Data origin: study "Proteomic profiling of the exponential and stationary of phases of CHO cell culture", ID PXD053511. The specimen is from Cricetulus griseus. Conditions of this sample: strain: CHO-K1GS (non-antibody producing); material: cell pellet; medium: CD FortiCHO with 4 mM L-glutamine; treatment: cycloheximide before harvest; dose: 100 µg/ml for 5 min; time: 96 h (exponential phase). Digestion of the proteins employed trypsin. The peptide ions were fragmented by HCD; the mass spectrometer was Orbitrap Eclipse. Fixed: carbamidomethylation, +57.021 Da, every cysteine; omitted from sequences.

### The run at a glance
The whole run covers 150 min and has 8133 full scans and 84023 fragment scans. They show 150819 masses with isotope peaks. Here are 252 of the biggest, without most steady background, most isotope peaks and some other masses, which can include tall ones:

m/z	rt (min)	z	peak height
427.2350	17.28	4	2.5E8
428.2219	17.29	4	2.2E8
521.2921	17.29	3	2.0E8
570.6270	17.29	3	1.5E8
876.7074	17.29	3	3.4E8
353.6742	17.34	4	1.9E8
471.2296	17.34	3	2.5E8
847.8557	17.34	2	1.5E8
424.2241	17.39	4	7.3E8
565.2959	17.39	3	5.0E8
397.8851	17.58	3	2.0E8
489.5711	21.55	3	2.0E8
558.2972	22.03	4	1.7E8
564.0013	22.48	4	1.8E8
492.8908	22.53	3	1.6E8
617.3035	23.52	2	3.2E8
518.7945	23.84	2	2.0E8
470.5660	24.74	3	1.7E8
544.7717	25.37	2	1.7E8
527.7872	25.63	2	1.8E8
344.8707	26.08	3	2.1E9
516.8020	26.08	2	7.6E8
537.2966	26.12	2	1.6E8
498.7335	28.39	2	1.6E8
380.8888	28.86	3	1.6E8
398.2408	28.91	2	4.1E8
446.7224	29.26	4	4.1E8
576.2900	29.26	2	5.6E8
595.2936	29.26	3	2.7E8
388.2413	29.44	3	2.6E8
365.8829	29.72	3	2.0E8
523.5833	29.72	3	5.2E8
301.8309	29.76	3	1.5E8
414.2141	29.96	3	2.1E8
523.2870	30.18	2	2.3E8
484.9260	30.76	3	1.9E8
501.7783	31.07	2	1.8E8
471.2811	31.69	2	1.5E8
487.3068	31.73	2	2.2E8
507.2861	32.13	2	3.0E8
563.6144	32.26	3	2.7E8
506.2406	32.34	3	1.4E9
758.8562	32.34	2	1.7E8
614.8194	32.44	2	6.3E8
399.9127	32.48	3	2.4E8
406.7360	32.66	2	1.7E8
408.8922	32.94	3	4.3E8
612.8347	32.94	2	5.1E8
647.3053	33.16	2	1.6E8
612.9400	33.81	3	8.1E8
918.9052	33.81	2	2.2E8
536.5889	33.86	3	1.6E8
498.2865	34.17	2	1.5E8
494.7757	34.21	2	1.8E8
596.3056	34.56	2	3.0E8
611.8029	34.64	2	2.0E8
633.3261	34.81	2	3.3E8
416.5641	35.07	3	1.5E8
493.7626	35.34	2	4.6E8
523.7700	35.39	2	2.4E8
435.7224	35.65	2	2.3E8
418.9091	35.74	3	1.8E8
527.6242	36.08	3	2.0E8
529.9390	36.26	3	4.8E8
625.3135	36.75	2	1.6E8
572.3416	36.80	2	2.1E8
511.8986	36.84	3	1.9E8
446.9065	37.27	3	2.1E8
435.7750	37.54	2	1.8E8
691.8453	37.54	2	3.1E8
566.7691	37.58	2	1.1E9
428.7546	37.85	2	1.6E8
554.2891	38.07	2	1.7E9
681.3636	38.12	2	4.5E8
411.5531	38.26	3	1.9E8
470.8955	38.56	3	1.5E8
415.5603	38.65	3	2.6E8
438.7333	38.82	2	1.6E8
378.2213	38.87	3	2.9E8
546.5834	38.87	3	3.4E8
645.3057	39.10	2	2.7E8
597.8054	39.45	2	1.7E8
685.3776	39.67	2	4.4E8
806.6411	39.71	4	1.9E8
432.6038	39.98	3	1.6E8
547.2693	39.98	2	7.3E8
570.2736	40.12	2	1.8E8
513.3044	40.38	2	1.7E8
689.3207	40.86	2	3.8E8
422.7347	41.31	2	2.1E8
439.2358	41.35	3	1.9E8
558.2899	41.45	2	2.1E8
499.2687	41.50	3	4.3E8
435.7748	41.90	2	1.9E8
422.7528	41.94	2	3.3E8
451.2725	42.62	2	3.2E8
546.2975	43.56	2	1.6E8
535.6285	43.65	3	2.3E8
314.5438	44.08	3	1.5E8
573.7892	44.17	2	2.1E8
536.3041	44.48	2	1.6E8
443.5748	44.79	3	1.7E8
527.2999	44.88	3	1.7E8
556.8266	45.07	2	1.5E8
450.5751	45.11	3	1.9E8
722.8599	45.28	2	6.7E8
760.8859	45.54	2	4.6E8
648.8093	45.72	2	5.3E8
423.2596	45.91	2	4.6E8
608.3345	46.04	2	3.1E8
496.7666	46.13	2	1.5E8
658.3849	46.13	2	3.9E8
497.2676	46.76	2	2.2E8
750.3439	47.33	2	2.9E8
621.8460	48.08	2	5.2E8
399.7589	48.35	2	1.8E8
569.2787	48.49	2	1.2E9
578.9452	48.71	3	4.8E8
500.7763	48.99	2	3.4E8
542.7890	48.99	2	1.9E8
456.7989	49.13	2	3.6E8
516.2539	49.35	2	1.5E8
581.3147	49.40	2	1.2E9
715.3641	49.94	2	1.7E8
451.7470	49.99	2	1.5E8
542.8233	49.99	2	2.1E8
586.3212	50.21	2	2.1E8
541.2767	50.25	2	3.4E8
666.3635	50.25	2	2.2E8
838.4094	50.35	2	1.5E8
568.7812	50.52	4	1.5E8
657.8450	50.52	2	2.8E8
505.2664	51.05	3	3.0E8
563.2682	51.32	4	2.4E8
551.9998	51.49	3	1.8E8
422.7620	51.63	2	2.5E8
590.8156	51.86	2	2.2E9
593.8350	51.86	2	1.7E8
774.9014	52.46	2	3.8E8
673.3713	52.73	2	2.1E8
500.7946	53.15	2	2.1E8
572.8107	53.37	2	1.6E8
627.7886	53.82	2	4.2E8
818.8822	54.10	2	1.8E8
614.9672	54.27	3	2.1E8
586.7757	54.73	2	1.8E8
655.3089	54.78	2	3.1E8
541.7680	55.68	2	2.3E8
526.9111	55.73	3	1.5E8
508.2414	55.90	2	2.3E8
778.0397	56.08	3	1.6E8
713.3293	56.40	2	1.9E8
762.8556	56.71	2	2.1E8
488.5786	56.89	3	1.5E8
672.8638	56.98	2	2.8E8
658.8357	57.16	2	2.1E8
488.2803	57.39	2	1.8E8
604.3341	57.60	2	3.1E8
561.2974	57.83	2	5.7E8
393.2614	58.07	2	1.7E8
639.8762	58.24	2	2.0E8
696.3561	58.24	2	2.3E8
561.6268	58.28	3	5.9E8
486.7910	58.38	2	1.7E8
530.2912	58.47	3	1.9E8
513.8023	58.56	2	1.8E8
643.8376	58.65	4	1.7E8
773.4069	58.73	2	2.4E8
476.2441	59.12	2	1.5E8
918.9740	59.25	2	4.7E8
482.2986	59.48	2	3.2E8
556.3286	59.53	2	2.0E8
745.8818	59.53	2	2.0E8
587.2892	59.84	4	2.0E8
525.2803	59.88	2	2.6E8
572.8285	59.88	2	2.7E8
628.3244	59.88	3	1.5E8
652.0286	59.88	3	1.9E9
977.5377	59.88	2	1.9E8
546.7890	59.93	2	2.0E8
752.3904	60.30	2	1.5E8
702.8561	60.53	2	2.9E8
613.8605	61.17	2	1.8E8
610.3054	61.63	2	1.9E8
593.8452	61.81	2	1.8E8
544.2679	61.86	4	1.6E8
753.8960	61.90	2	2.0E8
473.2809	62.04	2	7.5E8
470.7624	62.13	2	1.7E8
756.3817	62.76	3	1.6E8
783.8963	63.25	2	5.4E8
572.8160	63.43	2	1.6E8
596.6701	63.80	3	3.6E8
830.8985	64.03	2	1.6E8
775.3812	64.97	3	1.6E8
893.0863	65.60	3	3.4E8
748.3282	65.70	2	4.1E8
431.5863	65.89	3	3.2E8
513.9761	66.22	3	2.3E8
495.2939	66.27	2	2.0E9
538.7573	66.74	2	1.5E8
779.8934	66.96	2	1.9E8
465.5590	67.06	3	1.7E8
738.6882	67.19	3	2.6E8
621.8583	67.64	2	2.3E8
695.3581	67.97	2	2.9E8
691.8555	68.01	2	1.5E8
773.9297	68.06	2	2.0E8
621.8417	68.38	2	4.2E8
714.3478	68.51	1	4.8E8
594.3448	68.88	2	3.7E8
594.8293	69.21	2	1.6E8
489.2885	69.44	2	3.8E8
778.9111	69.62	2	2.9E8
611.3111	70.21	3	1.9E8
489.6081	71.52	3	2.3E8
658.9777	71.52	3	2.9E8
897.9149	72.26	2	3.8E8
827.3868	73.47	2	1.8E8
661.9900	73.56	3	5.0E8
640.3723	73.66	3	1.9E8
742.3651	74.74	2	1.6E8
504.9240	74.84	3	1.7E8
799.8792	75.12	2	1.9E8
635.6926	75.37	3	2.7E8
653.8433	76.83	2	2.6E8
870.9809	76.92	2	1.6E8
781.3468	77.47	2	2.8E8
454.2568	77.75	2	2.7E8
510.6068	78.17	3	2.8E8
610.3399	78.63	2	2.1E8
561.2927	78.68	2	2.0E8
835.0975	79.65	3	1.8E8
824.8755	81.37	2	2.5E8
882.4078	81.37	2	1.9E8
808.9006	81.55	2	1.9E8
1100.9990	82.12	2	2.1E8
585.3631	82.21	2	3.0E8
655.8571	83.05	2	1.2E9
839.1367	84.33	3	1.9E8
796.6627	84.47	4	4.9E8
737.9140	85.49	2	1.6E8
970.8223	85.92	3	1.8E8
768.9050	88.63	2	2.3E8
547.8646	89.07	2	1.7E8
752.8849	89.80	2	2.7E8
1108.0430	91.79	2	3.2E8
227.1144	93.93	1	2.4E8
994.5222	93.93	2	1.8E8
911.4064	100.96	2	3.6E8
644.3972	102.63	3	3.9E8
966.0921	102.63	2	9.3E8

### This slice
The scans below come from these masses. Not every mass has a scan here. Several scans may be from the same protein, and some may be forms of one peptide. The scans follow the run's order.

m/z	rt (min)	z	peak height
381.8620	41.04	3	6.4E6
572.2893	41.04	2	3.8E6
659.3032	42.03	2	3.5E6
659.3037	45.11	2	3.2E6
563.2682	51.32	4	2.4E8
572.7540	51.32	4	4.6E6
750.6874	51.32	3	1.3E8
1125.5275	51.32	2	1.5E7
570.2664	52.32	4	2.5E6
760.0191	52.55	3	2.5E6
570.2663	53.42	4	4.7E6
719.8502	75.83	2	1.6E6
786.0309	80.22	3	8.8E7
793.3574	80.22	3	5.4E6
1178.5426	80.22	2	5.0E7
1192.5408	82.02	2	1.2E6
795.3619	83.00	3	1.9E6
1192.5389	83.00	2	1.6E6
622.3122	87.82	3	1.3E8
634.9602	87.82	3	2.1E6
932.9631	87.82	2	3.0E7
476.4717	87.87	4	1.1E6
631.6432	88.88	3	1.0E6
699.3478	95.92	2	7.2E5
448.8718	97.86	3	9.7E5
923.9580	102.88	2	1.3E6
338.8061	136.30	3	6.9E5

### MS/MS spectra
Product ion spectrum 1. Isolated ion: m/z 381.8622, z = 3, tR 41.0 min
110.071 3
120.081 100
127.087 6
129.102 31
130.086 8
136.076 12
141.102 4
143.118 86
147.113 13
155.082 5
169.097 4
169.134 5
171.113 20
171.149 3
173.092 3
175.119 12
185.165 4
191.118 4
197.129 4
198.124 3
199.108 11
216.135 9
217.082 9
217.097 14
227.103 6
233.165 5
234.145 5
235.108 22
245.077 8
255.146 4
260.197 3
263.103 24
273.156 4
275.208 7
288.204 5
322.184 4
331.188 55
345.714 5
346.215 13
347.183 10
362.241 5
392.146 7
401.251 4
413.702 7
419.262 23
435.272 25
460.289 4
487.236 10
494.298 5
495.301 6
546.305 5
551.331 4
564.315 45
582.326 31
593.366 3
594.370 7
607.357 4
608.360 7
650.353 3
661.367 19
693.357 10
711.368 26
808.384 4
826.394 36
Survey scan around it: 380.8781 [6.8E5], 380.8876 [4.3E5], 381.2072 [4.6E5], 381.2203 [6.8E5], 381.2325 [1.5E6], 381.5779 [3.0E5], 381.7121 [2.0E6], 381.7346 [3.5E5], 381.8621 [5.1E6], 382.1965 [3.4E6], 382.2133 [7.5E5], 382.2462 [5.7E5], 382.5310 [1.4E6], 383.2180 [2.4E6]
Ranked matches:
1. GLFDEYGSKK - high, 99%
Source protein: Endoplasmin (Hsp90b1, G3HQM6)
Fragment annotation: 120.081 is immonium F | 129.102 is y1-H2O | 130.086 is y1-NH3 | 136.076 is immonium Y | 143.118 is a2 | 147.113 is y1 | 171.113 is b2 | 198.124 is internal SK-H2O | 216.135 is internal SK | 217.082 is internal DE-CO | 235.108 is internal FD-CO | 245.077 is internal DE | 255.146 is internal GSK-H2O | 263.103 is internal FD | 273.156 is internal GSK | 275.208 is y2 | 347.183 is y6-H2O++ | 362.241 is y3 | 392.146 is internal FDE | 401.251 is y4-H2O | 413.702 is y7++ | 419.262 is y4 | 487.236 is y8++ | 564.315 is y5-H2O | 582.326 is y5 | 693.357 is y6-H2O | 711.368 is y6 | 808.384 is y7-H2O | 826.394 is y7

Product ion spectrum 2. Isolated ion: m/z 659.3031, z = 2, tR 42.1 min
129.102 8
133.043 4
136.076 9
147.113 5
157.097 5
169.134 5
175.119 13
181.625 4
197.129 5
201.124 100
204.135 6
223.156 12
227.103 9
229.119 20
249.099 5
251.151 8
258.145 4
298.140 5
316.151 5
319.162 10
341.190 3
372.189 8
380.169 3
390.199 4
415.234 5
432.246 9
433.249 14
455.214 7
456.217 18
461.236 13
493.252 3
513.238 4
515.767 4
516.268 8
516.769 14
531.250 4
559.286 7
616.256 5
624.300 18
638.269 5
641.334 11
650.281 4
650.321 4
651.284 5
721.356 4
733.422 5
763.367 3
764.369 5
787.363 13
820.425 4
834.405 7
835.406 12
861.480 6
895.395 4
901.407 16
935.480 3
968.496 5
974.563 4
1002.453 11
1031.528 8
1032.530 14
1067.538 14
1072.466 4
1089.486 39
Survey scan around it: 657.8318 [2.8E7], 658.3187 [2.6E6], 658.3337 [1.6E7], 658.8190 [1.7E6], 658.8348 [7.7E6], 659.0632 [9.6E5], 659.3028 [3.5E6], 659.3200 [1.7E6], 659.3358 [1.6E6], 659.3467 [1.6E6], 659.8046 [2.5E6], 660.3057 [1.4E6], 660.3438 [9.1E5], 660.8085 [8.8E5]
Ranked matches:
1. DISTNYYAS[Formyl]QK - fairly high, 90%
Source protein: Endoplasmin (Hsp90b1, G3HQM6)
Fragment annotation: 129.102 is y1-H2O | 136.076 is immonium Y | 147.113 is y1 | 201.124 is a2 | 229.119 is b2 | 258.145 is y2-NH3 | 298.140 is b3-H2O | 316.151 is b3 | 372.189 is y3-H2O | 390.199 is y3 | 461.236 is y4 | 624.300 is y5 | 787.363 is y6 | 901.407 is y7 | 1002.453 is y8 | 1072.466 is y9-NH3 | 1089.486 is y9

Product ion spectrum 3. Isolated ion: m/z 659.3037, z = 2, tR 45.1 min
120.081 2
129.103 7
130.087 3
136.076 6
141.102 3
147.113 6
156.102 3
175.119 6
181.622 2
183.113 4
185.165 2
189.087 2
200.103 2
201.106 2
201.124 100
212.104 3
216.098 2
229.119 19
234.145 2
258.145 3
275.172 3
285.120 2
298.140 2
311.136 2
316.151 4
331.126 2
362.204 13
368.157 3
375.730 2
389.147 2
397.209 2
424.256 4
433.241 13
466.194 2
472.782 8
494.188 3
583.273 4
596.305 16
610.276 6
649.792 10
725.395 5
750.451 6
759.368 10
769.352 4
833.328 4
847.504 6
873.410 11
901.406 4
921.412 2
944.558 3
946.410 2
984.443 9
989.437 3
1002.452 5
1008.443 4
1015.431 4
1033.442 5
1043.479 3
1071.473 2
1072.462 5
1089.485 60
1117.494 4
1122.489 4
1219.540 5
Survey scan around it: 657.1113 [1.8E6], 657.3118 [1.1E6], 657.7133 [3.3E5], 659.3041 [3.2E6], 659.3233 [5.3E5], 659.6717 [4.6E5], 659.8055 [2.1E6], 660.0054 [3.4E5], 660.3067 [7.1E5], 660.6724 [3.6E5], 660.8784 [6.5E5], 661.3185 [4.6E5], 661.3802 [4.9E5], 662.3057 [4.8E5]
The same precursor as scan 2, but 3 min later. A modification may sit on another residue here, which would move the fragments between the two sites. Shared peaks include scan 2's b2, b3, y1, y8 and y9.
Ranked matches:
1. DIST[Formyl]NYYASQK - fairly high, 90%
Source protein: Endoplasmin (Hsp90b1, G3HQM6)
Fragment annotation: 129.103 is y1-H2O | 130.087 is y1-NH3 | 136.076 is immonium Y | 147.113 is y1 | 201.124 is a2 | 216.098 is internal SQ | 229.119 is b2 | 258.145 is y2-NH3 | 275.172 is y2 | 298.140 is b3-H2O | 316.151 is b3 | 331.126 is internal ST[Formyl]N | 362.204 is y3 | 433.241 is y4 | 494.188 is internal ST[Formyl]NY | 596.305 is y5 | 759.368 is y6 | 873.410 is y7 | 984.443 is y8-H2O | 1002.452 is y8 | 1071.473 is y9-H2O | 1072.462 is y9-NH3 | 1089.485 is y9

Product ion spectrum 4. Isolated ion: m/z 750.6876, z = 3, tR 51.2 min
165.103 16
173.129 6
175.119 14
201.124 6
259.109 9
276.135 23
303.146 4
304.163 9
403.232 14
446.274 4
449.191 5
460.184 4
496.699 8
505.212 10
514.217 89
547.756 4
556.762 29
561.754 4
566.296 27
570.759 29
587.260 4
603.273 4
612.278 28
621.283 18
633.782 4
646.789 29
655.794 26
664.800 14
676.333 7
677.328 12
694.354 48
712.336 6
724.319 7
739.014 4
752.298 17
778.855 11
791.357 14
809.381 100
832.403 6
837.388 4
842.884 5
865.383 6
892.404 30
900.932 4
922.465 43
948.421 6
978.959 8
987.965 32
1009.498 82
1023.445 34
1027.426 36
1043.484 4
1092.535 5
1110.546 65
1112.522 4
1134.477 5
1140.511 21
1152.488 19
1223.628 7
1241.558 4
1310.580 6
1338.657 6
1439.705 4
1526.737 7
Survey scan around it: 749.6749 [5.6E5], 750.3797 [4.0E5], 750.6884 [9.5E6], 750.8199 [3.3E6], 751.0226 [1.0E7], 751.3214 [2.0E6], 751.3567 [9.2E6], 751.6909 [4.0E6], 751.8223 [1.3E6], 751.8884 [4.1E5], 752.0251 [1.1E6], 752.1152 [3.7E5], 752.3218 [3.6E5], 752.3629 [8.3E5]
Ranked matches:
1. FQSSHHSTDITSLDQYVER - high, 99%
Source protein: Endoplasmin (Hsp90b1, G3HQM6)
Fragment annotation: 173.129 is internal SL-CO | 175.119 is y1 | 201.124 is internal SL | 259.109 is b2-NH3 | 276.135 is b2 | 304.163 is y2 | 403.232 is y3 | 449.191 is internal SSHH | 505.212 is b9-H2O++ | 514.217 is b9++ | 561.754 is b10-H2O++ | 566.296 is y4 | 570.759 is b10++ | 587.260 is b5 | 612.278 is b11-H2O++ | 621.283 is b11++ | 655.794 is b12-H2O++ | 664.800 is b12++ | 677.328 is y5-NH3 | 694.354 is y5 | 712.336 is b13-H2O++ | 724.319 is b6 | 778.855 is b14++ | 809.381 is y6 | 832.403 is y14++ | 842.884 is b15++ | 900.932 is y15++ | 922.465 is y7 | 978.959 is y17-H2O++ | 987.965 is y17++ | 1009.498 is y8 | 1027.426 is b9 | 1043.484 is y18-NH3++ | 1092.535 is y9-H2O | 1110.546 is y9 | 1112.522 is a10 | 1140.511 is b10 | 1223.628 is y10 | 1241.558 is b11 | 1310.580 is b12-H2O | 1338.657 is y11 | 1439.705 is y12 | 1526.737 is y13
Likely interfering peptide: GGSFEMTDDDSAIR (2+, m/z 750.82): 446.274 is y4 | 791.357 is y7 | 892.404 is y8 | 1023.445 is y9 | 1152.488 is y10

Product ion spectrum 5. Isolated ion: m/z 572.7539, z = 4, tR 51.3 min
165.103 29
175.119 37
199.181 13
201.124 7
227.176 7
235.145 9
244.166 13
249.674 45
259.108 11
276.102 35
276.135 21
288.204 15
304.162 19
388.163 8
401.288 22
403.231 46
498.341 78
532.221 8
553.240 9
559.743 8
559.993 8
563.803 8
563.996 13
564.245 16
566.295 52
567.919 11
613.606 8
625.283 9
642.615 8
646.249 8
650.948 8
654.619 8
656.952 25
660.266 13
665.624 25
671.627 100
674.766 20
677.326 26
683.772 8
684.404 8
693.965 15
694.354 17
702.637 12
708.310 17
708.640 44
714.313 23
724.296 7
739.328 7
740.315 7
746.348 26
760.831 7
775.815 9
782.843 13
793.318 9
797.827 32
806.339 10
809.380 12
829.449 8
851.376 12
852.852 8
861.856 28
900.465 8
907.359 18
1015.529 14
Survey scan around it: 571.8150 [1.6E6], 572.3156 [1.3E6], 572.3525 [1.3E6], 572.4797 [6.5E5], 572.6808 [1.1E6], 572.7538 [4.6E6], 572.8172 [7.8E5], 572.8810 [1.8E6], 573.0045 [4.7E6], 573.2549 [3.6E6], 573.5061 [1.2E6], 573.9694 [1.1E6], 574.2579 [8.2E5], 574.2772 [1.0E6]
Relative to scan 4, this peptide measures about 37.95 Da heavier. Shared peaks include scan 4's b2, y1, y2, y3, y4, y5 and y6. Moved by the same mass, divided by the ion's charge: scan 4's b12++ to 683.772, b14++ to 797.827, b15++ to 861.856, y14++ to 851.376.
Ranked matches:
1. FQSSHHSTDITSLDQYVER plus a calcium ion in place of two protons (+37.947 Da), site not determined - fairly high, 90%
Source protein: Endoplasmin (Hsp90b1, G3HQM6)
Fragment annotation: 175.119 is y1 | 201.124 is internal SL | 259.108 is b2-NH3 | 276.135 is b2 | 304.162 is y2 | 403.231 is y3 | 532.221 is b14+++ | 566.295 is y4 | 567.919 is y14+++ | 613.606 is y15+++ | 642.615 is y16+++ | 671.627 is y17+++ | 674.766 is b12-H2O++ | 677.326 is y5-NH3 | 683.772 is b12++ | 694.354 is y5 | 714.313 is y18+++ | 739.328 is y12++ | 740.315 is b13++ | 782.843 is y13++ | 797.827 is b14++ | 809.380 is y6 | 851.376 is y14++ | 852.852 is b15-H2O++ | 861.856 is b15++

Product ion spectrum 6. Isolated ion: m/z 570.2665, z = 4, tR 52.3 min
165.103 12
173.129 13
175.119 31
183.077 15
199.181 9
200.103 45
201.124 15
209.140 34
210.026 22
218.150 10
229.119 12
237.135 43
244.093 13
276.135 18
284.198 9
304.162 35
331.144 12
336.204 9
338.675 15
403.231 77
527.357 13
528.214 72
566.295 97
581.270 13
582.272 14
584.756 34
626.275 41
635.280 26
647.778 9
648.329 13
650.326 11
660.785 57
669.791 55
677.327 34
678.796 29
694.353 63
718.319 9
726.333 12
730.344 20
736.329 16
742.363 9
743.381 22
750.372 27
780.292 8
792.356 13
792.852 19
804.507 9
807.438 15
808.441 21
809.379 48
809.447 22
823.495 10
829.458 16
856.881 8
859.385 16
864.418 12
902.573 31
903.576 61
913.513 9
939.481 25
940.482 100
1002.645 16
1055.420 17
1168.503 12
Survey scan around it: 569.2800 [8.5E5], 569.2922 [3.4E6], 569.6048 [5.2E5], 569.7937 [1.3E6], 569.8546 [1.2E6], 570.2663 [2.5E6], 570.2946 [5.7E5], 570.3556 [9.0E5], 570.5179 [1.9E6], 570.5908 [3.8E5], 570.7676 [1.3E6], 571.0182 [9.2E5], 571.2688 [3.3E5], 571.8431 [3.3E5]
Ranked matches:
1. FQSSHHS[Formyl]TDITSLDQYVER - very low, 25%
2. FQS[Formyl]SHHSTDITSLDQYVER - very low, 25%
3. FQSS[Formyl]HHSTDITSLDQYVER - very low, 25%
4. FQSSHHST[Formyl]DITSLDQYVER - very low, 15%
Positional isomers that this scan does not fully resolve.
Source protein: Endoplasmin (Hsp90b1, G3HQM6)
Fragment annotation (best match): 173.129 is internal SL-CO | 175.119 is y1 | 201.124 is internal SL | 229.119 is internal DI | 244.093 is internal DQ | 276.135 is b2 | 304.162 is y2 | 338.675 is y5-H2O++ | 403.231 is y3 | 528.214 is b9++ | 566.295 is y4 | 584.756 is b10++ | 626.275 is b11-H2O++ | 635.280 is b11++ | 669.791 is b12-H2O++ | 677.327 is y5-NH3 | 678.796 is b12++ | 694.353 is y5 | 726.333 is b13-H2O++ | 792.356 is y6-NH3 | 792.852 is b14++ | 809.379 is y6 | 856.881 is b15++ | 1055.420 is b9 | 1168.503 is b10

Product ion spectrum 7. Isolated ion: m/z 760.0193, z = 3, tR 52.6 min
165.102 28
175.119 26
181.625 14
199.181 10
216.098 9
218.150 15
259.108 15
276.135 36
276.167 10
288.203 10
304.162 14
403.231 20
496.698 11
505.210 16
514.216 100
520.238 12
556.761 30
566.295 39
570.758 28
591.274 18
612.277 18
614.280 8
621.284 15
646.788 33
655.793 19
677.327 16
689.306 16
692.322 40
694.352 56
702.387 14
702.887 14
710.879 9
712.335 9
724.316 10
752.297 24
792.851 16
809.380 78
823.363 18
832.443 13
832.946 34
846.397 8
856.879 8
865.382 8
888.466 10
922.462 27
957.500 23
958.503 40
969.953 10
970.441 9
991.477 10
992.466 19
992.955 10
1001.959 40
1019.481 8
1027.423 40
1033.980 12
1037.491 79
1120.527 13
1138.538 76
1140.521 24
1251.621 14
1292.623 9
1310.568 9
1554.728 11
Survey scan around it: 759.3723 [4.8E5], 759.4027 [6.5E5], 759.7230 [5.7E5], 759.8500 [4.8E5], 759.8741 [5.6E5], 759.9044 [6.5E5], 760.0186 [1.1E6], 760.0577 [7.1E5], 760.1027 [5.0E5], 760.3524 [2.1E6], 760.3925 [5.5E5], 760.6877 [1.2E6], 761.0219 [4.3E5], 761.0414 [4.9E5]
Compared with scan 4, this peptide measures about 28.00 Da heavier. Recurring here: that scan's b11++, y1, y2, y3, y4, y5, y6 and y7. Moved by the same mass, divided by the ion's charge: that scan's b14++ to 792.851, b15++ to 856.879, y8 to 1037.491, y9 to 1138.538, y10 to 1251.621.
Ranked matches:
1. FQSSHHSTDITS[Formyl]LDQYVER - fairly high, 90%
Source protein: Endoplasmin (Hsp90b1, G3HQM6)
Fragment annotation: 175.119 is y1 | 216.098 is internal QS | 259.108 is b2-NH3 | 276.135 is b2 | 304.162 is y2 | 403.231 is y3 | 505.210 is b9-H2O++ | 514.216 is b9++ | 520.238 is internal LDQY | 566.295 is y4 | 570.758 is b10++ | 612.277 is b11-H2O++ | 621.284 is b11++ | 677.327 is y5-NH3 | 694.352 is y5 | 724.316 is b6 | 792.851 is b14++ | 809.380 is y6 | 846.397 is y14++ | 856.879 is b15++ | 922.462 is y7 | 992.955 is y17-H2O++ | 1001.959 is y17++ | 1019.481 is y8-H2O | 1027.423 is b9 | 1037.491 is y8 | 1120.527 is y9-H2O | 1138.538 is y9 | 1251.621 is y10 | 1554.728 is y13

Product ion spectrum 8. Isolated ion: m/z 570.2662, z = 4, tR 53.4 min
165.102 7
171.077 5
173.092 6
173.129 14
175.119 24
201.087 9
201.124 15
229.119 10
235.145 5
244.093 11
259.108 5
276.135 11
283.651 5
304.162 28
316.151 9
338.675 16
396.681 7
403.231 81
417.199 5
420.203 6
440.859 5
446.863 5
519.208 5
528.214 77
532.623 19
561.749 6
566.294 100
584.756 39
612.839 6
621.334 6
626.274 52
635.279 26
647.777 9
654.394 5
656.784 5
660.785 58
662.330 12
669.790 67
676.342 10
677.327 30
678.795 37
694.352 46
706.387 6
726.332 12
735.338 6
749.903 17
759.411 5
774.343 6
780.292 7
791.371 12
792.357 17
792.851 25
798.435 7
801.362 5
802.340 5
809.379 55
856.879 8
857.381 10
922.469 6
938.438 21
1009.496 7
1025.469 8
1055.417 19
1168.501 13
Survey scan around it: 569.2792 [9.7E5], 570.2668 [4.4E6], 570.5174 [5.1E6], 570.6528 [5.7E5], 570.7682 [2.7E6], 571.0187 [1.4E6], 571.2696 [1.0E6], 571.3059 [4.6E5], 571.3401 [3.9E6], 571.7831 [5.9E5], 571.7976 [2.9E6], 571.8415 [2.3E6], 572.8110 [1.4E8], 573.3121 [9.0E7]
Ranked matches:
1. FQSSHHS[Formyl]TDITSLDQYVER - very low, 25%
2. FQS[Formyl]SHHSTDITSLDQYVER - very low, 25%
3. FQSS[Formyl]HHSTDITSLDQYVER - very low, 25%
4. FQSSHHST[Formyl]DITSLDQYVER - very low, 15%
Positional isomers that this scan does not fully resolve.
Source protein: Endoplasmin (Hsp90b1, G3HQM6)
Fragment annotation (best match): 173.129 is internal SL-CO | 175.119 is y1 | 201.124 is internal SL | 229.119 is internal DI | 244.093 is internal DQ | 259.108 is b2-NH3 | 276.135 is b2 | 283.651 is y4++ | 304.162 is y2 | 316.151 is internal SLD | 338.675 is y5-H2O++ | 396.681 is y6-NH3++ | 403.231 is y3 | 417.199 is internal DITS | 519.208 is b9-H2O++ | 528.214 is b9++ | 566.294 is y4 | 584.756 is b10++ | 626.274 is b11-H2O++ | 635.279 is b11++ | 669.790 is b12-H2O++ | 676.342 is y5-H2O | 677.327 is y5-NH3 | 678.795 is b12++ | 694.352 is y5 | 726.332 is b13-H2O++ | 735.338 is b13++ | 791.371 is y6-H2O | 792.357 is y6-NH3 | 792.851 is b14++ | 809.379 is y6 | 856.879 is b15++ | 857.381 is b15++ isotope | 922.469 is y7 | 1009.496 is y8 | 1055.417 is b9 | 1168.501 is b10

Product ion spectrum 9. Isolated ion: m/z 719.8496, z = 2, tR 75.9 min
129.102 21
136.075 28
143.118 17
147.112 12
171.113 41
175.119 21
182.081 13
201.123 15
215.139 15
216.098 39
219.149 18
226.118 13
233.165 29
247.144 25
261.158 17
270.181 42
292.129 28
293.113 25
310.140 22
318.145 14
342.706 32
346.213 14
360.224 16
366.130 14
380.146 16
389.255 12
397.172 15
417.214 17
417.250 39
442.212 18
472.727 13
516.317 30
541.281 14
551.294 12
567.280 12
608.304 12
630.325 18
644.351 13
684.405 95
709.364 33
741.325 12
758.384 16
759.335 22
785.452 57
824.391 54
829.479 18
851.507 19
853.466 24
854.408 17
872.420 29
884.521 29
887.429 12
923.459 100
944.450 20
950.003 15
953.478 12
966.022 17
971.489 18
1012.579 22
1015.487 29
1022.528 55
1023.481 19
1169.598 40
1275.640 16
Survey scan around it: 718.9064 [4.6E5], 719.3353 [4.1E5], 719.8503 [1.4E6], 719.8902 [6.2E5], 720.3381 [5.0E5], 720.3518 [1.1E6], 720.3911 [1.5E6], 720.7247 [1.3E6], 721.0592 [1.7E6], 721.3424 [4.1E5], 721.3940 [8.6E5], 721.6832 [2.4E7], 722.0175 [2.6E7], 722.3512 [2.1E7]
Ranked matches:
1. LTESPCALVASQY - high, 99%
Source protein: Endoplasmin (Hsp90b1, G3HQM6)
Fragment annotation: 136.075 is immonium Y | 182.081 is y1 | 215.139 is b2 | 292.129 is y2-H2O | 293.113 is y2-NH3 | 310.140 is y2 | 380.146 is y3-NH3 | 397.172 is y3 | 567.280 is y5 | 741.325 is b7-H2O | 759.335 is b7 | 854.408 is b8-H2O | 872.420 is b8 | 953.478 is b9-H2O | 971.489 is b9

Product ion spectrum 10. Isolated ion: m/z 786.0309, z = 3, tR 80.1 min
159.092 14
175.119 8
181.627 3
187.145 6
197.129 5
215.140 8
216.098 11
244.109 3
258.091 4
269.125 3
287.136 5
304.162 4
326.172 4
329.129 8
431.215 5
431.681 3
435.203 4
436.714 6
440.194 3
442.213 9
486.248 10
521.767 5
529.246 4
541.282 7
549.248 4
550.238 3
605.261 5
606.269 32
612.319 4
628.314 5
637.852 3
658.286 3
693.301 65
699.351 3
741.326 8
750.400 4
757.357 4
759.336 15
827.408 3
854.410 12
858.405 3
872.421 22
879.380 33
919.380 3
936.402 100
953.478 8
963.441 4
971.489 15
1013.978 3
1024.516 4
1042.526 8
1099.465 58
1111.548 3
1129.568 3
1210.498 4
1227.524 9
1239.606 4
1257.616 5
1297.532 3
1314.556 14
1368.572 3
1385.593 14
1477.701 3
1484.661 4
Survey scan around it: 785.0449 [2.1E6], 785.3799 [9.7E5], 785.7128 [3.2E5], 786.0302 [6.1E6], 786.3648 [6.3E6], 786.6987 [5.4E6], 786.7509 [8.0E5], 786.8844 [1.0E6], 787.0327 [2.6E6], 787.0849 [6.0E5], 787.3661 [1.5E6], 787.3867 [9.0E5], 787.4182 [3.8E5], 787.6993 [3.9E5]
Against scan 9, the neutral mass is about 917.39 Da heavier. Shared peaks include scan 9's b2, b7, b8 and b9. Moved by the same mass: that scan's y1 to 1099.465 (y9 here), y2 to 1227.524 (y10 here), y3 to 1314.556 (y11 here), y5 to 1484.661 (y13 here).
Ranked matches:
1. LTESPCALVASQYGWSGNMER - high, 99%
Source protein: Endoplasmin (Hsp90b1, G3HQM6)
Fragment annotation: 159.092 is immonium W | 175.119 is y1 | 187.145 is a2 | 197.129 is b2-H2O | 215.140 is b2 | 216.098 is internal SQ | 244.109 is internal GW | 258.091 is internal PC | 287.136 is y2-NH3 | 304.162 is y2 | 326.172 is b3-H2O | 329.129 is internal PCA | 431.215 is b4 | 431.681 is y7-NH3++ | 435.203 is y3 | 440.194 is y7++ | 442.213 is internal PCAL | 541.282 is internal PCALV | 549.248 is y4 | 550.238 is y9++ | 605.261 is y10-H2O++ | 606.269 is y5 | 612.319 is internal PCALVA | 693.301 is y6 | 741.326 is b7-H2O | 759.336 is b7 | 854.410 is b8-H2O | 872.421 is b8 | 879.380 is y7 | 919.380 is y8-NH3 | 936.402 is y8 | 953.478 is b9-H2O | 963.441 is y17++ | 971.489 is b9 | 1024.516 is b10-H2O | 1042.526 is b10 | 1099.465 is y9 | 1111.548 is b11-H2O | 1129.568 is b11 | 1210.498 is y10-NH3 | 1227.524 is y10 | 1239.606 is b12-H2O | 1257.616 is b12 | 1297.532 is y11-NH3 | 1314.556 is y11 | 1368.572 is y12-NH3 | 1385.593 is y12 | 1477.701 is b14 | 1484.661 is y13

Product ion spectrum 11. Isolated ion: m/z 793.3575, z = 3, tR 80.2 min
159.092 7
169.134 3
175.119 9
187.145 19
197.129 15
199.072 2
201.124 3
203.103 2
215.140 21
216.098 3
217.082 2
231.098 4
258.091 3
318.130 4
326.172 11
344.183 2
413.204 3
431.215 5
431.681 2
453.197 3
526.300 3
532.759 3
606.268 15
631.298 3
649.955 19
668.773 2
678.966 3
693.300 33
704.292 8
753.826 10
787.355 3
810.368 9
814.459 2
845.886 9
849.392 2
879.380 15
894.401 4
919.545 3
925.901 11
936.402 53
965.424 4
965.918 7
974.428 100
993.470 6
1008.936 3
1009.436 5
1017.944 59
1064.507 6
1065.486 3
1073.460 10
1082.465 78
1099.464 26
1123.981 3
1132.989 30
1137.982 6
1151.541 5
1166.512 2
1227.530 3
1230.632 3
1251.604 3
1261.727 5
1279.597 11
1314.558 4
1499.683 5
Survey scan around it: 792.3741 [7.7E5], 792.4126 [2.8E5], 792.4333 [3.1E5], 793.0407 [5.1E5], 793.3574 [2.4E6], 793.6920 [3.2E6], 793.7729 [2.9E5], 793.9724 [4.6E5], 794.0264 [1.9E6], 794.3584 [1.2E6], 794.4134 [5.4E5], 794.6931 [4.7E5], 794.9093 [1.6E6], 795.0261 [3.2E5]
Ranked matches: unidentified

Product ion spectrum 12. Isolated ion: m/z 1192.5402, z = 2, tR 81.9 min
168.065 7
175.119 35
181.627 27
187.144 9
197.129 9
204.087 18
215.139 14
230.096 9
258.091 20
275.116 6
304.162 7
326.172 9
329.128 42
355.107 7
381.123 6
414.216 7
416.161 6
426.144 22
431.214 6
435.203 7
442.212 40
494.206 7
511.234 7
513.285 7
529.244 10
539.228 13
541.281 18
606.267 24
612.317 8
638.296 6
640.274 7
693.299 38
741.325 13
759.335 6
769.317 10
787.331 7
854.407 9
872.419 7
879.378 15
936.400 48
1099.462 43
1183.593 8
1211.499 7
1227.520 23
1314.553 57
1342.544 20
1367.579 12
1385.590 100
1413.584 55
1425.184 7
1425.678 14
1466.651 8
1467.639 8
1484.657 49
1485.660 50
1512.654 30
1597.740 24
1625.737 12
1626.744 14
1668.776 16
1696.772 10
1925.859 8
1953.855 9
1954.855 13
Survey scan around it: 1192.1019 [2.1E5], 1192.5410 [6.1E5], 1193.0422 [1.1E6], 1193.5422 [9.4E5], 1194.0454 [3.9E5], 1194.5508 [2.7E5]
Compared with scan 10, this peptide measures about 27.99 Da heavier. Recurring here: scan 10's y2, y3, y5, y6, y7, y8, y9 and y10. Moved by the same mass: scan 10's y11 to 1342.544, y12 to 1413.584, y13 to 1512.654.
Ranked matches:
1. LTESPCALVAS[Formyl]QYGWSGNMER - low, 55%
2. LTES[Formyl]PCALVASQYGWSGNMER - very low, 10%
Positional isomers that this scan does not fully resolve.
Source protein: Endoplasmin (Hsp90b1, G3HQM6), if the peptide is right
Fragment annotation (best match): 175.119 is y1 | 187.144 is a2 | 197.129 is b2-H2O | 215.139 is b2 | 304.162 is y2 | 326.172 is b3-H2O | 329.128 is internal PCA | 416.161 is internal SPCA | 431.214 is b4 | 435.203 is y3 | 442.212 is internal PCAL | 494.206 is internal YGWS | 541.281 is internal PCALV | 606.267 is y5 | 612.317 is internal PCALVA | 693.299 is y6 | 741.325 is b7-H2O | 759.335 is b7 | 854.407 is b8-H2O | 872.419 is b8 | 879.378 is y7 | 936.400 is y8 | 1099.462 is y9 | 1227.520 is y10 | 1342.544 is y11 | 1413.584 is y12 | 1512.654 is y13 | 1625.737 is y14 | 1626.744 is y14 isotope | 1696.772 is y15 | 1953.855 is y17 | 1954.855 is y17 isotope

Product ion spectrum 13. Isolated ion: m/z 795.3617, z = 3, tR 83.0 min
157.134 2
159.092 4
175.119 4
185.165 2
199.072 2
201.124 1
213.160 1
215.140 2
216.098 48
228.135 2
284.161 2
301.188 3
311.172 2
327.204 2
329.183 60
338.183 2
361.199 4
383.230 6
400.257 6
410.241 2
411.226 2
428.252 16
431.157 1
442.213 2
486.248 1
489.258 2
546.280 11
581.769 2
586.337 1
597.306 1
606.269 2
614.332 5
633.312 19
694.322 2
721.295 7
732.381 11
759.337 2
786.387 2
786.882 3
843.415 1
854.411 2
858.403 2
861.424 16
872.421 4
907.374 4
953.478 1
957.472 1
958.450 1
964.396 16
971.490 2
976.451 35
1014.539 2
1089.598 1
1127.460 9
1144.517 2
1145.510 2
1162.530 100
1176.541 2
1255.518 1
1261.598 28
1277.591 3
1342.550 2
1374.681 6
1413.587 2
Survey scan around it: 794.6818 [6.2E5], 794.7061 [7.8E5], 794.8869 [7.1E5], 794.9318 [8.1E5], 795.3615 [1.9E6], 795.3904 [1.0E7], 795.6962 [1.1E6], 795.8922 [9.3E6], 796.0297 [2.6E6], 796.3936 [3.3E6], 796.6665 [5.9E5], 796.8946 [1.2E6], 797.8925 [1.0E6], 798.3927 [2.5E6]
Ranked matches:
1. LTESPCALVASQYGWS[Formyl]GNMER - low, 40%
Source protein: Endoplasmin (Hsp90b1, G3HQM6), if the peptide is right
Fragment annotation: 159.092 is immonium W | 175.119 is y1 | 215.140 is b2 | 606.269 is y5 | 721.295 is y6 | 759.337 is b7 | 854.411 is b8-H2O | 872.421 is b8 | 907.374 is y7 | 953.478 is b9-H2O | 964.396 is y8 | 971.490 is b9 | 1127.460 is y9 | 1255.518 is y10 | 1342.550 is y11 | 1413.587 is y12

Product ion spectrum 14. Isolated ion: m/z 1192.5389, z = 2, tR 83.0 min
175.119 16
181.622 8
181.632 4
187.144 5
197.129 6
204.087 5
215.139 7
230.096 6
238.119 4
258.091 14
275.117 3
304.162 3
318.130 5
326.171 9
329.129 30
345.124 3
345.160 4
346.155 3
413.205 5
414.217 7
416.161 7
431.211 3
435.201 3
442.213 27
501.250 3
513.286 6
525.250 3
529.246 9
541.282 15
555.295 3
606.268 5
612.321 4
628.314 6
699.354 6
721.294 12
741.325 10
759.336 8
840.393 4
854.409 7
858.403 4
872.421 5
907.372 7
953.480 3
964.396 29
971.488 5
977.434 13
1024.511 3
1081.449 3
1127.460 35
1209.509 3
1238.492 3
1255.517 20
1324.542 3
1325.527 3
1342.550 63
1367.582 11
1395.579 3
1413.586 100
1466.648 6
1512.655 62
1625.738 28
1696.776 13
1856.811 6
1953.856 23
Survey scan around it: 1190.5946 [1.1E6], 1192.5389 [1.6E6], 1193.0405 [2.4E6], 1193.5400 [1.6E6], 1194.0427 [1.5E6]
Against scan 10, the neutral mass is about 27.99 Da heavier. Recurring here: scan 10's b4, b7, b8, b9, y1, y2, y3 and y5. Moved by the same mass: scan 10's y6 to 721.294, y7 to 907.372, y8 to 964.396, y9 to 1127.460, y10 to 1255.517.
Ranked matches:
1. LTESPCALVASQYGWS[Formyl]GNMER - fairly high, 90%
Source protein: Endoplasmin (Hsp90b1, G3HQM6)
Fragment annotation: 175.119 is y1 | 187.144 is a2 | 197.129 is b2-H2O | 215.139 is b2 | 230.096 is internal PC-CO | 258.091 is internal PC | 304.162 is y2 | 318.130 is internal TES | 326.171 is b3-H2O | 329.129 is internal PCA | 345.124 is internal SPC | 345.160 is internal CAL | 413.205 is b4-H2O | 416.161 is internal SPCA | 431.211 is b4 | 435.201 is y3 | 442.213 is internal PCAL | 541.282 is internal PCALV | 606.268 is y5 | 612.321 is internal PCALVA | 721.294 is y6 | 741.325 is b7-H2O | 759.336 is b7 | 854.409 is b8-H2O | 872.421 is b8 | 907.372 is y7 | 953.480 is b9-H2O | 964.396 is y8 | 971.488 is b9 | 977.434 is y17++ | 1024.511 is b10-H2O | 1127.460 is y9 | 1238.492 is y10-NH3 | 1255.517 is y10 | 1324.542 is y11-H2O | 1325.527 is y11-NH3 | 1342.550 is y11 | 1395.579 is y12-H2O | 1413.586 is y12 | 1512.655 is y13 | 1625.738 is y14 | 1696.776 is y15 | 1856.811 is y16 | 1953.856 is y17

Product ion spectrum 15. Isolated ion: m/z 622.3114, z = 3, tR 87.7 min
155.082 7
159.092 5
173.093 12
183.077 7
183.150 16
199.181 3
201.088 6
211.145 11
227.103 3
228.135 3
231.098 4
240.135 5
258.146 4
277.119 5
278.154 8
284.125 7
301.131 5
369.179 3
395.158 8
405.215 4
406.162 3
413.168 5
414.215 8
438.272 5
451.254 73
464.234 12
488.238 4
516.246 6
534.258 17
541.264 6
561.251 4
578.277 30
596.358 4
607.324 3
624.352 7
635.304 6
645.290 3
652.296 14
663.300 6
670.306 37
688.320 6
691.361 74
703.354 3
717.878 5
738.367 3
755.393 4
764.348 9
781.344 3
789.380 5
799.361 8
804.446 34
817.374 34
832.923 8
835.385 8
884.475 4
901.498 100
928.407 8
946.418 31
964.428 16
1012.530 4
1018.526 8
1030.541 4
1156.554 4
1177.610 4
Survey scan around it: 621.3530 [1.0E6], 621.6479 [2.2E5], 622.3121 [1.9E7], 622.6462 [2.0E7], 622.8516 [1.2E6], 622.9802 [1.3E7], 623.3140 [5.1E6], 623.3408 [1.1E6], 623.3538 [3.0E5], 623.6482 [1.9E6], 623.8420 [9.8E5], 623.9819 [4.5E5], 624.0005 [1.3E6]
Ranked matches:
1. EATEKEFEPLLNWMK - high, 99%
Source protein: Endoplasmin (Hsp90b1, G3HQM6)
Fragment annotation: 159.092 is immonium W | 173.093 is a2 | 183.077 is b2-H2O | 183.150 is internal PL-CO | 201.088 is b2 | 211.145 is internal PL | 227.103 is internal EP | 228.135 is internal LN | 231.098 is internal TE | 240.135 is internal EK-H2O | 258.146 is internal EK | 277.119 is internal EF | 278.154 is y2 | 284.125 is b3-H2O | 301.131 is internal NW | 405.215 is internal KEF | 406.162 is internal EFE | 413.168 is b4-H2O | 414.215 is internal LNW | 438.272 is internal PLLN | 451.254 is y7++ | 464.234 is y3 | 488.238 is internal TEKE | 534.258 is internal EKEF | 541.264 is b5-H2O | 561.251 is y4-NH3 | 578.277 is y4 | 624.352 is internal PLLNW | 670.306 is b6-H2O | 688.320 is b6 | 691.361 is y5 | 717.878 is y11++ | 755.393 is internal PLLNWM | 804.446 is y6 | 817.374 is b7-H2O | 832.923 is y13++ | 835.385 is b7 | 884.475 is y7-NH3 | 901.498 is y7 | 946.418 is b8-H2O | 964.428 is b8 | 1012.530 is y8-H2O | 1030.541 is y8 | 1156.554 is b10-H2O | 1177.610 is y9

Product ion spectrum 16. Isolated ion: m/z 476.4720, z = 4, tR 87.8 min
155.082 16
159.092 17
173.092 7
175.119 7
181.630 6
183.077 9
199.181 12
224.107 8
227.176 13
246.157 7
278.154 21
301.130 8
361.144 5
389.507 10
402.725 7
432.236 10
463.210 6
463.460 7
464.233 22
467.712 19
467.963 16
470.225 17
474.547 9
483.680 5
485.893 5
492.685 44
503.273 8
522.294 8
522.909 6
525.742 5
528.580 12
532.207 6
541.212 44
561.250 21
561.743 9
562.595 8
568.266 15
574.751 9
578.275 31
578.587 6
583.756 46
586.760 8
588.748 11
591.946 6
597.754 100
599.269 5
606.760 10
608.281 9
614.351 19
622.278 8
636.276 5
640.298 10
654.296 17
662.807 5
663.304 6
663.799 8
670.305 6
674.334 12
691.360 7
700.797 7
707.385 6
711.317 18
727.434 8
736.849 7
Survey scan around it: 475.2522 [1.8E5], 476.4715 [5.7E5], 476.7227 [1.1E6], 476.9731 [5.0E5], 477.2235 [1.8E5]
Relative to scan 15, the neutral mass is about 37.95 Da heavier. The peaks in common include scan 15's y2, y3, y4 and y5. Shifted by that mass, divided by the ion's charge: scan 15's y11++ to 736.849.
Ranked matches:
1. EATEKEFEPLLNWMK with a calcium ion in place of two protons (+37.947 Da) (unlocalised) - fairly high, 90%
Source protein: Endoplasmin (Hsp90b1, G3HQM6)
Fragment annotation: 159.092 is immonium W | 173.092 is a2 | 183.077 is b2-H2O | 199.181 is internal LL-CO | 224.107 is y3-NH3++ | 227.176 is internal LL | 278.154 is y2 | 301.130 is internal NW | 402.725 is y6++ | 464.233 is y3 | 492.685 is b8-H2O++ | 525.742 is y8-H2O++ | 541.212 is b9-H2O++ | 561.250 is y4-NH3 | 568.266 is y13+++ | 578.275 is y4 | 591.946 is y14+++ | 597.754 is b10-H2O++ | 606.760 is b10++ | 608.281 is y9++ | 654.296 is b11-H2O++ | 663.304 is b11++ | 663.799 is y10-H2O++ | 670.305 is b6-H2O | 674.334 is y5-NH3 | 691.360 is y5 | 711.317 is b12-H2O++ | 736.849 is y11++

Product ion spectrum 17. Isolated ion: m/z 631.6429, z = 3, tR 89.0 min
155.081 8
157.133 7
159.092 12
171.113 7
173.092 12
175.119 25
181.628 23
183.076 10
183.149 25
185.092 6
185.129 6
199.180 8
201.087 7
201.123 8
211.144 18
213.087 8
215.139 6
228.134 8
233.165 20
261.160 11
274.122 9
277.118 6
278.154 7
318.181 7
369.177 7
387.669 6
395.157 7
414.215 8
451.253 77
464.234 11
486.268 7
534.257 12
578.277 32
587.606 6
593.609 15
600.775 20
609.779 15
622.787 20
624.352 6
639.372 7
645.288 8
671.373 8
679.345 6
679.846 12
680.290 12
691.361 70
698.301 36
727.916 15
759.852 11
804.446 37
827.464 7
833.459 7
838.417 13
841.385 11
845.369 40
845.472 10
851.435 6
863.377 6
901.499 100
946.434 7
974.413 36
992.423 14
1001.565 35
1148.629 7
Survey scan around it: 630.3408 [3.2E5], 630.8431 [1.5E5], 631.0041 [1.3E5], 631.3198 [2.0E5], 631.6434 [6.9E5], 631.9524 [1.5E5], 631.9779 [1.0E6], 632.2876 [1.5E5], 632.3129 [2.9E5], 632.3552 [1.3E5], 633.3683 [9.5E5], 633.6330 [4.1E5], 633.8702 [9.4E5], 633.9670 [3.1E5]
Relative to scan 15, the neutral mass is about 27.99 Da heavier. Shared peaks include scan 15's b2, y2, y3, y4, y5, y6, y7 and y7++. Moved by the same mass: that scan's b7 to 863.377, b8 to 992.423.
Ranked matches:
1. EAT[Formyl]EKEFEPLLNWMK - fairly high, 85%
Source protein: Endoplasmin (Hsp90b1, G3HQM6)
Fragment annotation: 159.092 is immonium W | 173.092 is a2 | 183.076 is b2-H2O | 183.149 is internal PL-CO | 201.087 is b2 | 211.144 is internal PL | 228.134 is internal LN | 277.118 is internal EF | 278.154 is y2 | 414.215 is internal LNW | 451.253 is y7++ | 464.234 is y3 | 534.257 is internal EKEF | 578.277 is y4 | 624.352 is internal PLLNW | 691.361 is y5 | 698.301 is b6-H2O | 804.446 is y6 | 845.369 is b7-H2O | 863.377 is b7 | 901.499 is y7 | 974.413 is b8-H2O | 992.423 is b8

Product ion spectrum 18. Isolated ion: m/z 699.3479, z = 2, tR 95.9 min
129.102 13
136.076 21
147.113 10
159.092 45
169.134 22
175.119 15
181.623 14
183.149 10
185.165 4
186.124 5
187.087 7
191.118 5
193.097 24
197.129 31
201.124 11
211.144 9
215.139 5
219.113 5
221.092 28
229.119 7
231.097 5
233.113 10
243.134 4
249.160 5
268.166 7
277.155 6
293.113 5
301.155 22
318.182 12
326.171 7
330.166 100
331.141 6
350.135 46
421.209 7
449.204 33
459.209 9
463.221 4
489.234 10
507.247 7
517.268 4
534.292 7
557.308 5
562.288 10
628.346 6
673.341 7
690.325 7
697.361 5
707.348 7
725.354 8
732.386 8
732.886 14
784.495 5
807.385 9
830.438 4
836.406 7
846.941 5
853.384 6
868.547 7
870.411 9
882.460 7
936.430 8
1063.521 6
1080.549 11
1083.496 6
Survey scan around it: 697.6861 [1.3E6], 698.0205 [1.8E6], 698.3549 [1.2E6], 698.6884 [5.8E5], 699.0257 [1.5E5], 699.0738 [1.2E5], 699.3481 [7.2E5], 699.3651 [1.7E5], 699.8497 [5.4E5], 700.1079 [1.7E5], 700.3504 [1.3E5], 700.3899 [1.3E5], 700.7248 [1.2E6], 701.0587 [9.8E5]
Ranked matches:
1. GYEVIYLTEPVD - high, 99%
Source protein: Endoplasmin (Hsp90b1, G3HQM6)
Fragment annotation: 136.076 is immonium Y | 169.134 is internal PV-CO | 193.097 is a2 | 197.129 is internal PV | 201.124 is internal EV-CO | 215.139 is internal LT | 221.092 is b2 | 229.119 is internal EV | 231.097 is internal TE | 233.113 is y2 | 249.160 is internal IY-CO | 277.155 is internal IY | 293.113 is internal YE | 326.171 is internal EPV | 330.166 is y3 | 350.135 is b3 | 421.209 is a4 | 449.204 is b4 | 459.209 is y4 | 507.247 is internal YLTE | 534.292 is a5 | 562.288 is b5 | 673.341 is y6 | 697.361 is a6 | 707.348 is b6-H2O | 725.354 is b6 | 836.406 is y7

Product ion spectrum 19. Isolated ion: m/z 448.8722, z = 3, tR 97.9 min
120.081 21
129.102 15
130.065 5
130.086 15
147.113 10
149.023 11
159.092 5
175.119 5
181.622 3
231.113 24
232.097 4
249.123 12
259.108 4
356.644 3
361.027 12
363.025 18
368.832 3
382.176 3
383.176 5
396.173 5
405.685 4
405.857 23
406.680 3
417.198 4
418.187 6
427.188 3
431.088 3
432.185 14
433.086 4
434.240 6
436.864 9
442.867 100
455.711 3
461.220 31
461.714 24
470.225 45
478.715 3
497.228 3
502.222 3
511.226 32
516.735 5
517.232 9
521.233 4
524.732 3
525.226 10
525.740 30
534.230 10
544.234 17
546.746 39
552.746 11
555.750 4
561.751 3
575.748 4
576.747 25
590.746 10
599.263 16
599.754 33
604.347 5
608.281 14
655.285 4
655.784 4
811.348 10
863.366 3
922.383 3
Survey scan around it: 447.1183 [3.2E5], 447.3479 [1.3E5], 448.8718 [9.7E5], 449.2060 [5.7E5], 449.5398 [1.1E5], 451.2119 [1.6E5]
Ranked matches: no peptide assigned

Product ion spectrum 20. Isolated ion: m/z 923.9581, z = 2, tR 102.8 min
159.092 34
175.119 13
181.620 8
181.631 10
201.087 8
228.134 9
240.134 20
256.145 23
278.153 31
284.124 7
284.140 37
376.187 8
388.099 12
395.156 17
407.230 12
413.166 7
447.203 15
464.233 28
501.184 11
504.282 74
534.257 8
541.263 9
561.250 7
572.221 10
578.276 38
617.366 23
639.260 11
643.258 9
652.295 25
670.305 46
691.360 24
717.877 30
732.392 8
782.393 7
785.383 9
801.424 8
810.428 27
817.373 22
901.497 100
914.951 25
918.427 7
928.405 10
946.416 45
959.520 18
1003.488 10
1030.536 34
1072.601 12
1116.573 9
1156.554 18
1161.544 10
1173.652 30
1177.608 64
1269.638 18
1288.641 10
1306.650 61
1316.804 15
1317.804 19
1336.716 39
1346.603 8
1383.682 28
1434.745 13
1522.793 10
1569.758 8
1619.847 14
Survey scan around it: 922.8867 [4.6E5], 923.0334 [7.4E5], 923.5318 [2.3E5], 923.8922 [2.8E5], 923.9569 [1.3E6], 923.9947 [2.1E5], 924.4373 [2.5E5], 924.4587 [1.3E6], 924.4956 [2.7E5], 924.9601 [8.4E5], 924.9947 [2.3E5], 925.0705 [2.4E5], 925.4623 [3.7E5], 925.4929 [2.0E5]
Relative to scan 15, the neutral mass is about 18.01 Da lighter. Shared peaks include scan 15's y2, y3, y4, y5, y7, y8, y9 and y11++. Moved by the same mass: scan 15's b6 to 670.305, b7 to 817.373, b8 to 946.416.
Ranked matches:
1. EAT[Dehydrated]EKEFEPLLNWMK - fairly high, 85%
Source protein: Endoplasmin (Hsp90b1, G3HQM6)
Fragment annotation: 159.092 is immonium W | 201.087 is b2 | 228.134 is internal LN | 278.153 is y2 | 284.124 is b3 | 395.156 is b4-H2O | 413.166 is b4 | 447.203 is y3-NH3 | 464.233 is y3 | 534.257 is internal EKEF | 541.263 is b5 | 561.250 is y4-NH3 | 578.276 is y4 | 652.295 is b6-H2O | 670.305 is b6 | 691.360 is y5 | 717.877 is y11++ | 782.393 is y12++ | 785.383 is b13++ | 817.373 is b7 | 901.497 is y7 | 914.951 is precursor-H2O++ | 918.427 is a8 | 928.405 is b8-H2O | 946.416 is b8 | 1030.536 is y8 | 1156.554 is b10 | 1177.608 is y9 | 1269.638 is b11 | 1288.641 is y10-H2O | 1306.650 is y10 | 1383.682 is b12 | 1434.745 is y11 | 1569.758 is b13

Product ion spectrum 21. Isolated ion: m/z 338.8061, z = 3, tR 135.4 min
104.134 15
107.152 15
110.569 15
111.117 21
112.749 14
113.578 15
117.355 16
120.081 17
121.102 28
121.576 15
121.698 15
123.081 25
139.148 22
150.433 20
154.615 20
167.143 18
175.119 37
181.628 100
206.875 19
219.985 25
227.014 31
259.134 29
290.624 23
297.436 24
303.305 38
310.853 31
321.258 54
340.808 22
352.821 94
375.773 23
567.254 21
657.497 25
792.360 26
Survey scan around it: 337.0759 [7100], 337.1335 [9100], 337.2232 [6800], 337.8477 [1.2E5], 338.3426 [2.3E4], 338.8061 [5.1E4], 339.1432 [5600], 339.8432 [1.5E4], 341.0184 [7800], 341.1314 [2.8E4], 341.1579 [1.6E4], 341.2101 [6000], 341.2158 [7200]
Ranked matches: unassigned

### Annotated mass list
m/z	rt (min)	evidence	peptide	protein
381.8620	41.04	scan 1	GLFDEYGSKK	Hsp90b1
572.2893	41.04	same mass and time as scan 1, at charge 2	GLFDEYGSKK	Hsp90b1
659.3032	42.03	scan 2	DISTNYYAS[Formyl]QK	Hsp90b1
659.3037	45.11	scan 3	DIST[Formyl]NYYASQK	Hsp90b1
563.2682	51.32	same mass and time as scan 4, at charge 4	FQSSHHSTDITSLDQYVER	Hsp90b1
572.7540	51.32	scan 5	FQSSHHSTDITSLDQYVER with a calcium ion in place of two protons (+37.947 Da); the site is not settled	Hsp90b1
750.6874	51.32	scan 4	FQSSHHSTDITSLDQYVER	Hsp90b1
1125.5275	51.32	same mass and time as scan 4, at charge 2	FQSSHHSTDITSLDQYVER	Hsp90b1
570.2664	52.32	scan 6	FQSSHHS[Formyl]TDITSLDQYVER (site uncertain)	Hsp90b1
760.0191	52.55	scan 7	FQSSHHSTDITS[Formyl]LDQYVER	Hsp90b1
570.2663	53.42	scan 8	FQSSHHS[Formyl]TDITSLDQYVER (site uncertain)	Hsp90b1
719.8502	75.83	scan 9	LTESPCALVASQY	Hsp90b1
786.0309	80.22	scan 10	LTESPCALVASQYGWSGNMER	Hsp90b1
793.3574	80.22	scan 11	unlabelled	-
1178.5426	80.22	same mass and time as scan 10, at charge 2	LTESPCALVASQYGWSGNMER	Hsp90b1
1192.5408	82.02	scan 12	LTESPCALVAS[Formyl]QYGWSGNMER (uncertain)	Hsp90b1, if the peptide is right
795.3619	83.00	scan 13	LTESPCALVASQYGWS[Formyl]GNMER (only a guess)	Hsp90b1, if the peptide is right
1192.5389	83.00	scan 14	LTESPCALVASQYGWS[Formyl]GNMER	Hsp90b1
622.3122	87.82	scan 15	EATEKEFEPLLNWMK	Hsp90b1
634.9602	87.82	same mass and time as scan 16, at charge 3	EATEKEFEPLLNWMK plus a calcium ion in place of two protons (+37.947 Da), site not determined	Hsp90b1
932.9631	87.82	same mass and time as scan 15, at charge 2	EATEKEFEPLLNWMK	Hsp90b1
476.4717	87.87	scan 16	EATEKEFEPLLNWMK with a calcium ion in place of two protons (+37.947 Da) (unlocalised)	Hsp90b1
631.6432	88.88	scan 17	EAT[Formyl]EKEFEPLLNWMK	Hsp90b1
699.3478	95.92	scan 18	GYEVIYLTEPVD	Hsp90b1
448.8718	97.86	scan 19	unlabelled	-
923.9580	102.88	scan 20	EAT[Dehydrated]EKEFEPLLNWMK	Hsp90b1
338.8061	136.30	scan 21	unlabelled	-

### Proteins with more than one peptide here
- Scans 1, 2, 3, 4, 5, 6, 7, 8, 9, 10, 14, 15, 16, 17, 18 and 20: 7 peptides of Endoplasmin (Hsp90b1, G3HQM6). These scans cover residues 396-405, 512-530, 562-573, 609-623, 640-660 and 672-682 of its 803 residues. Scans 12 and 13 may belong here too.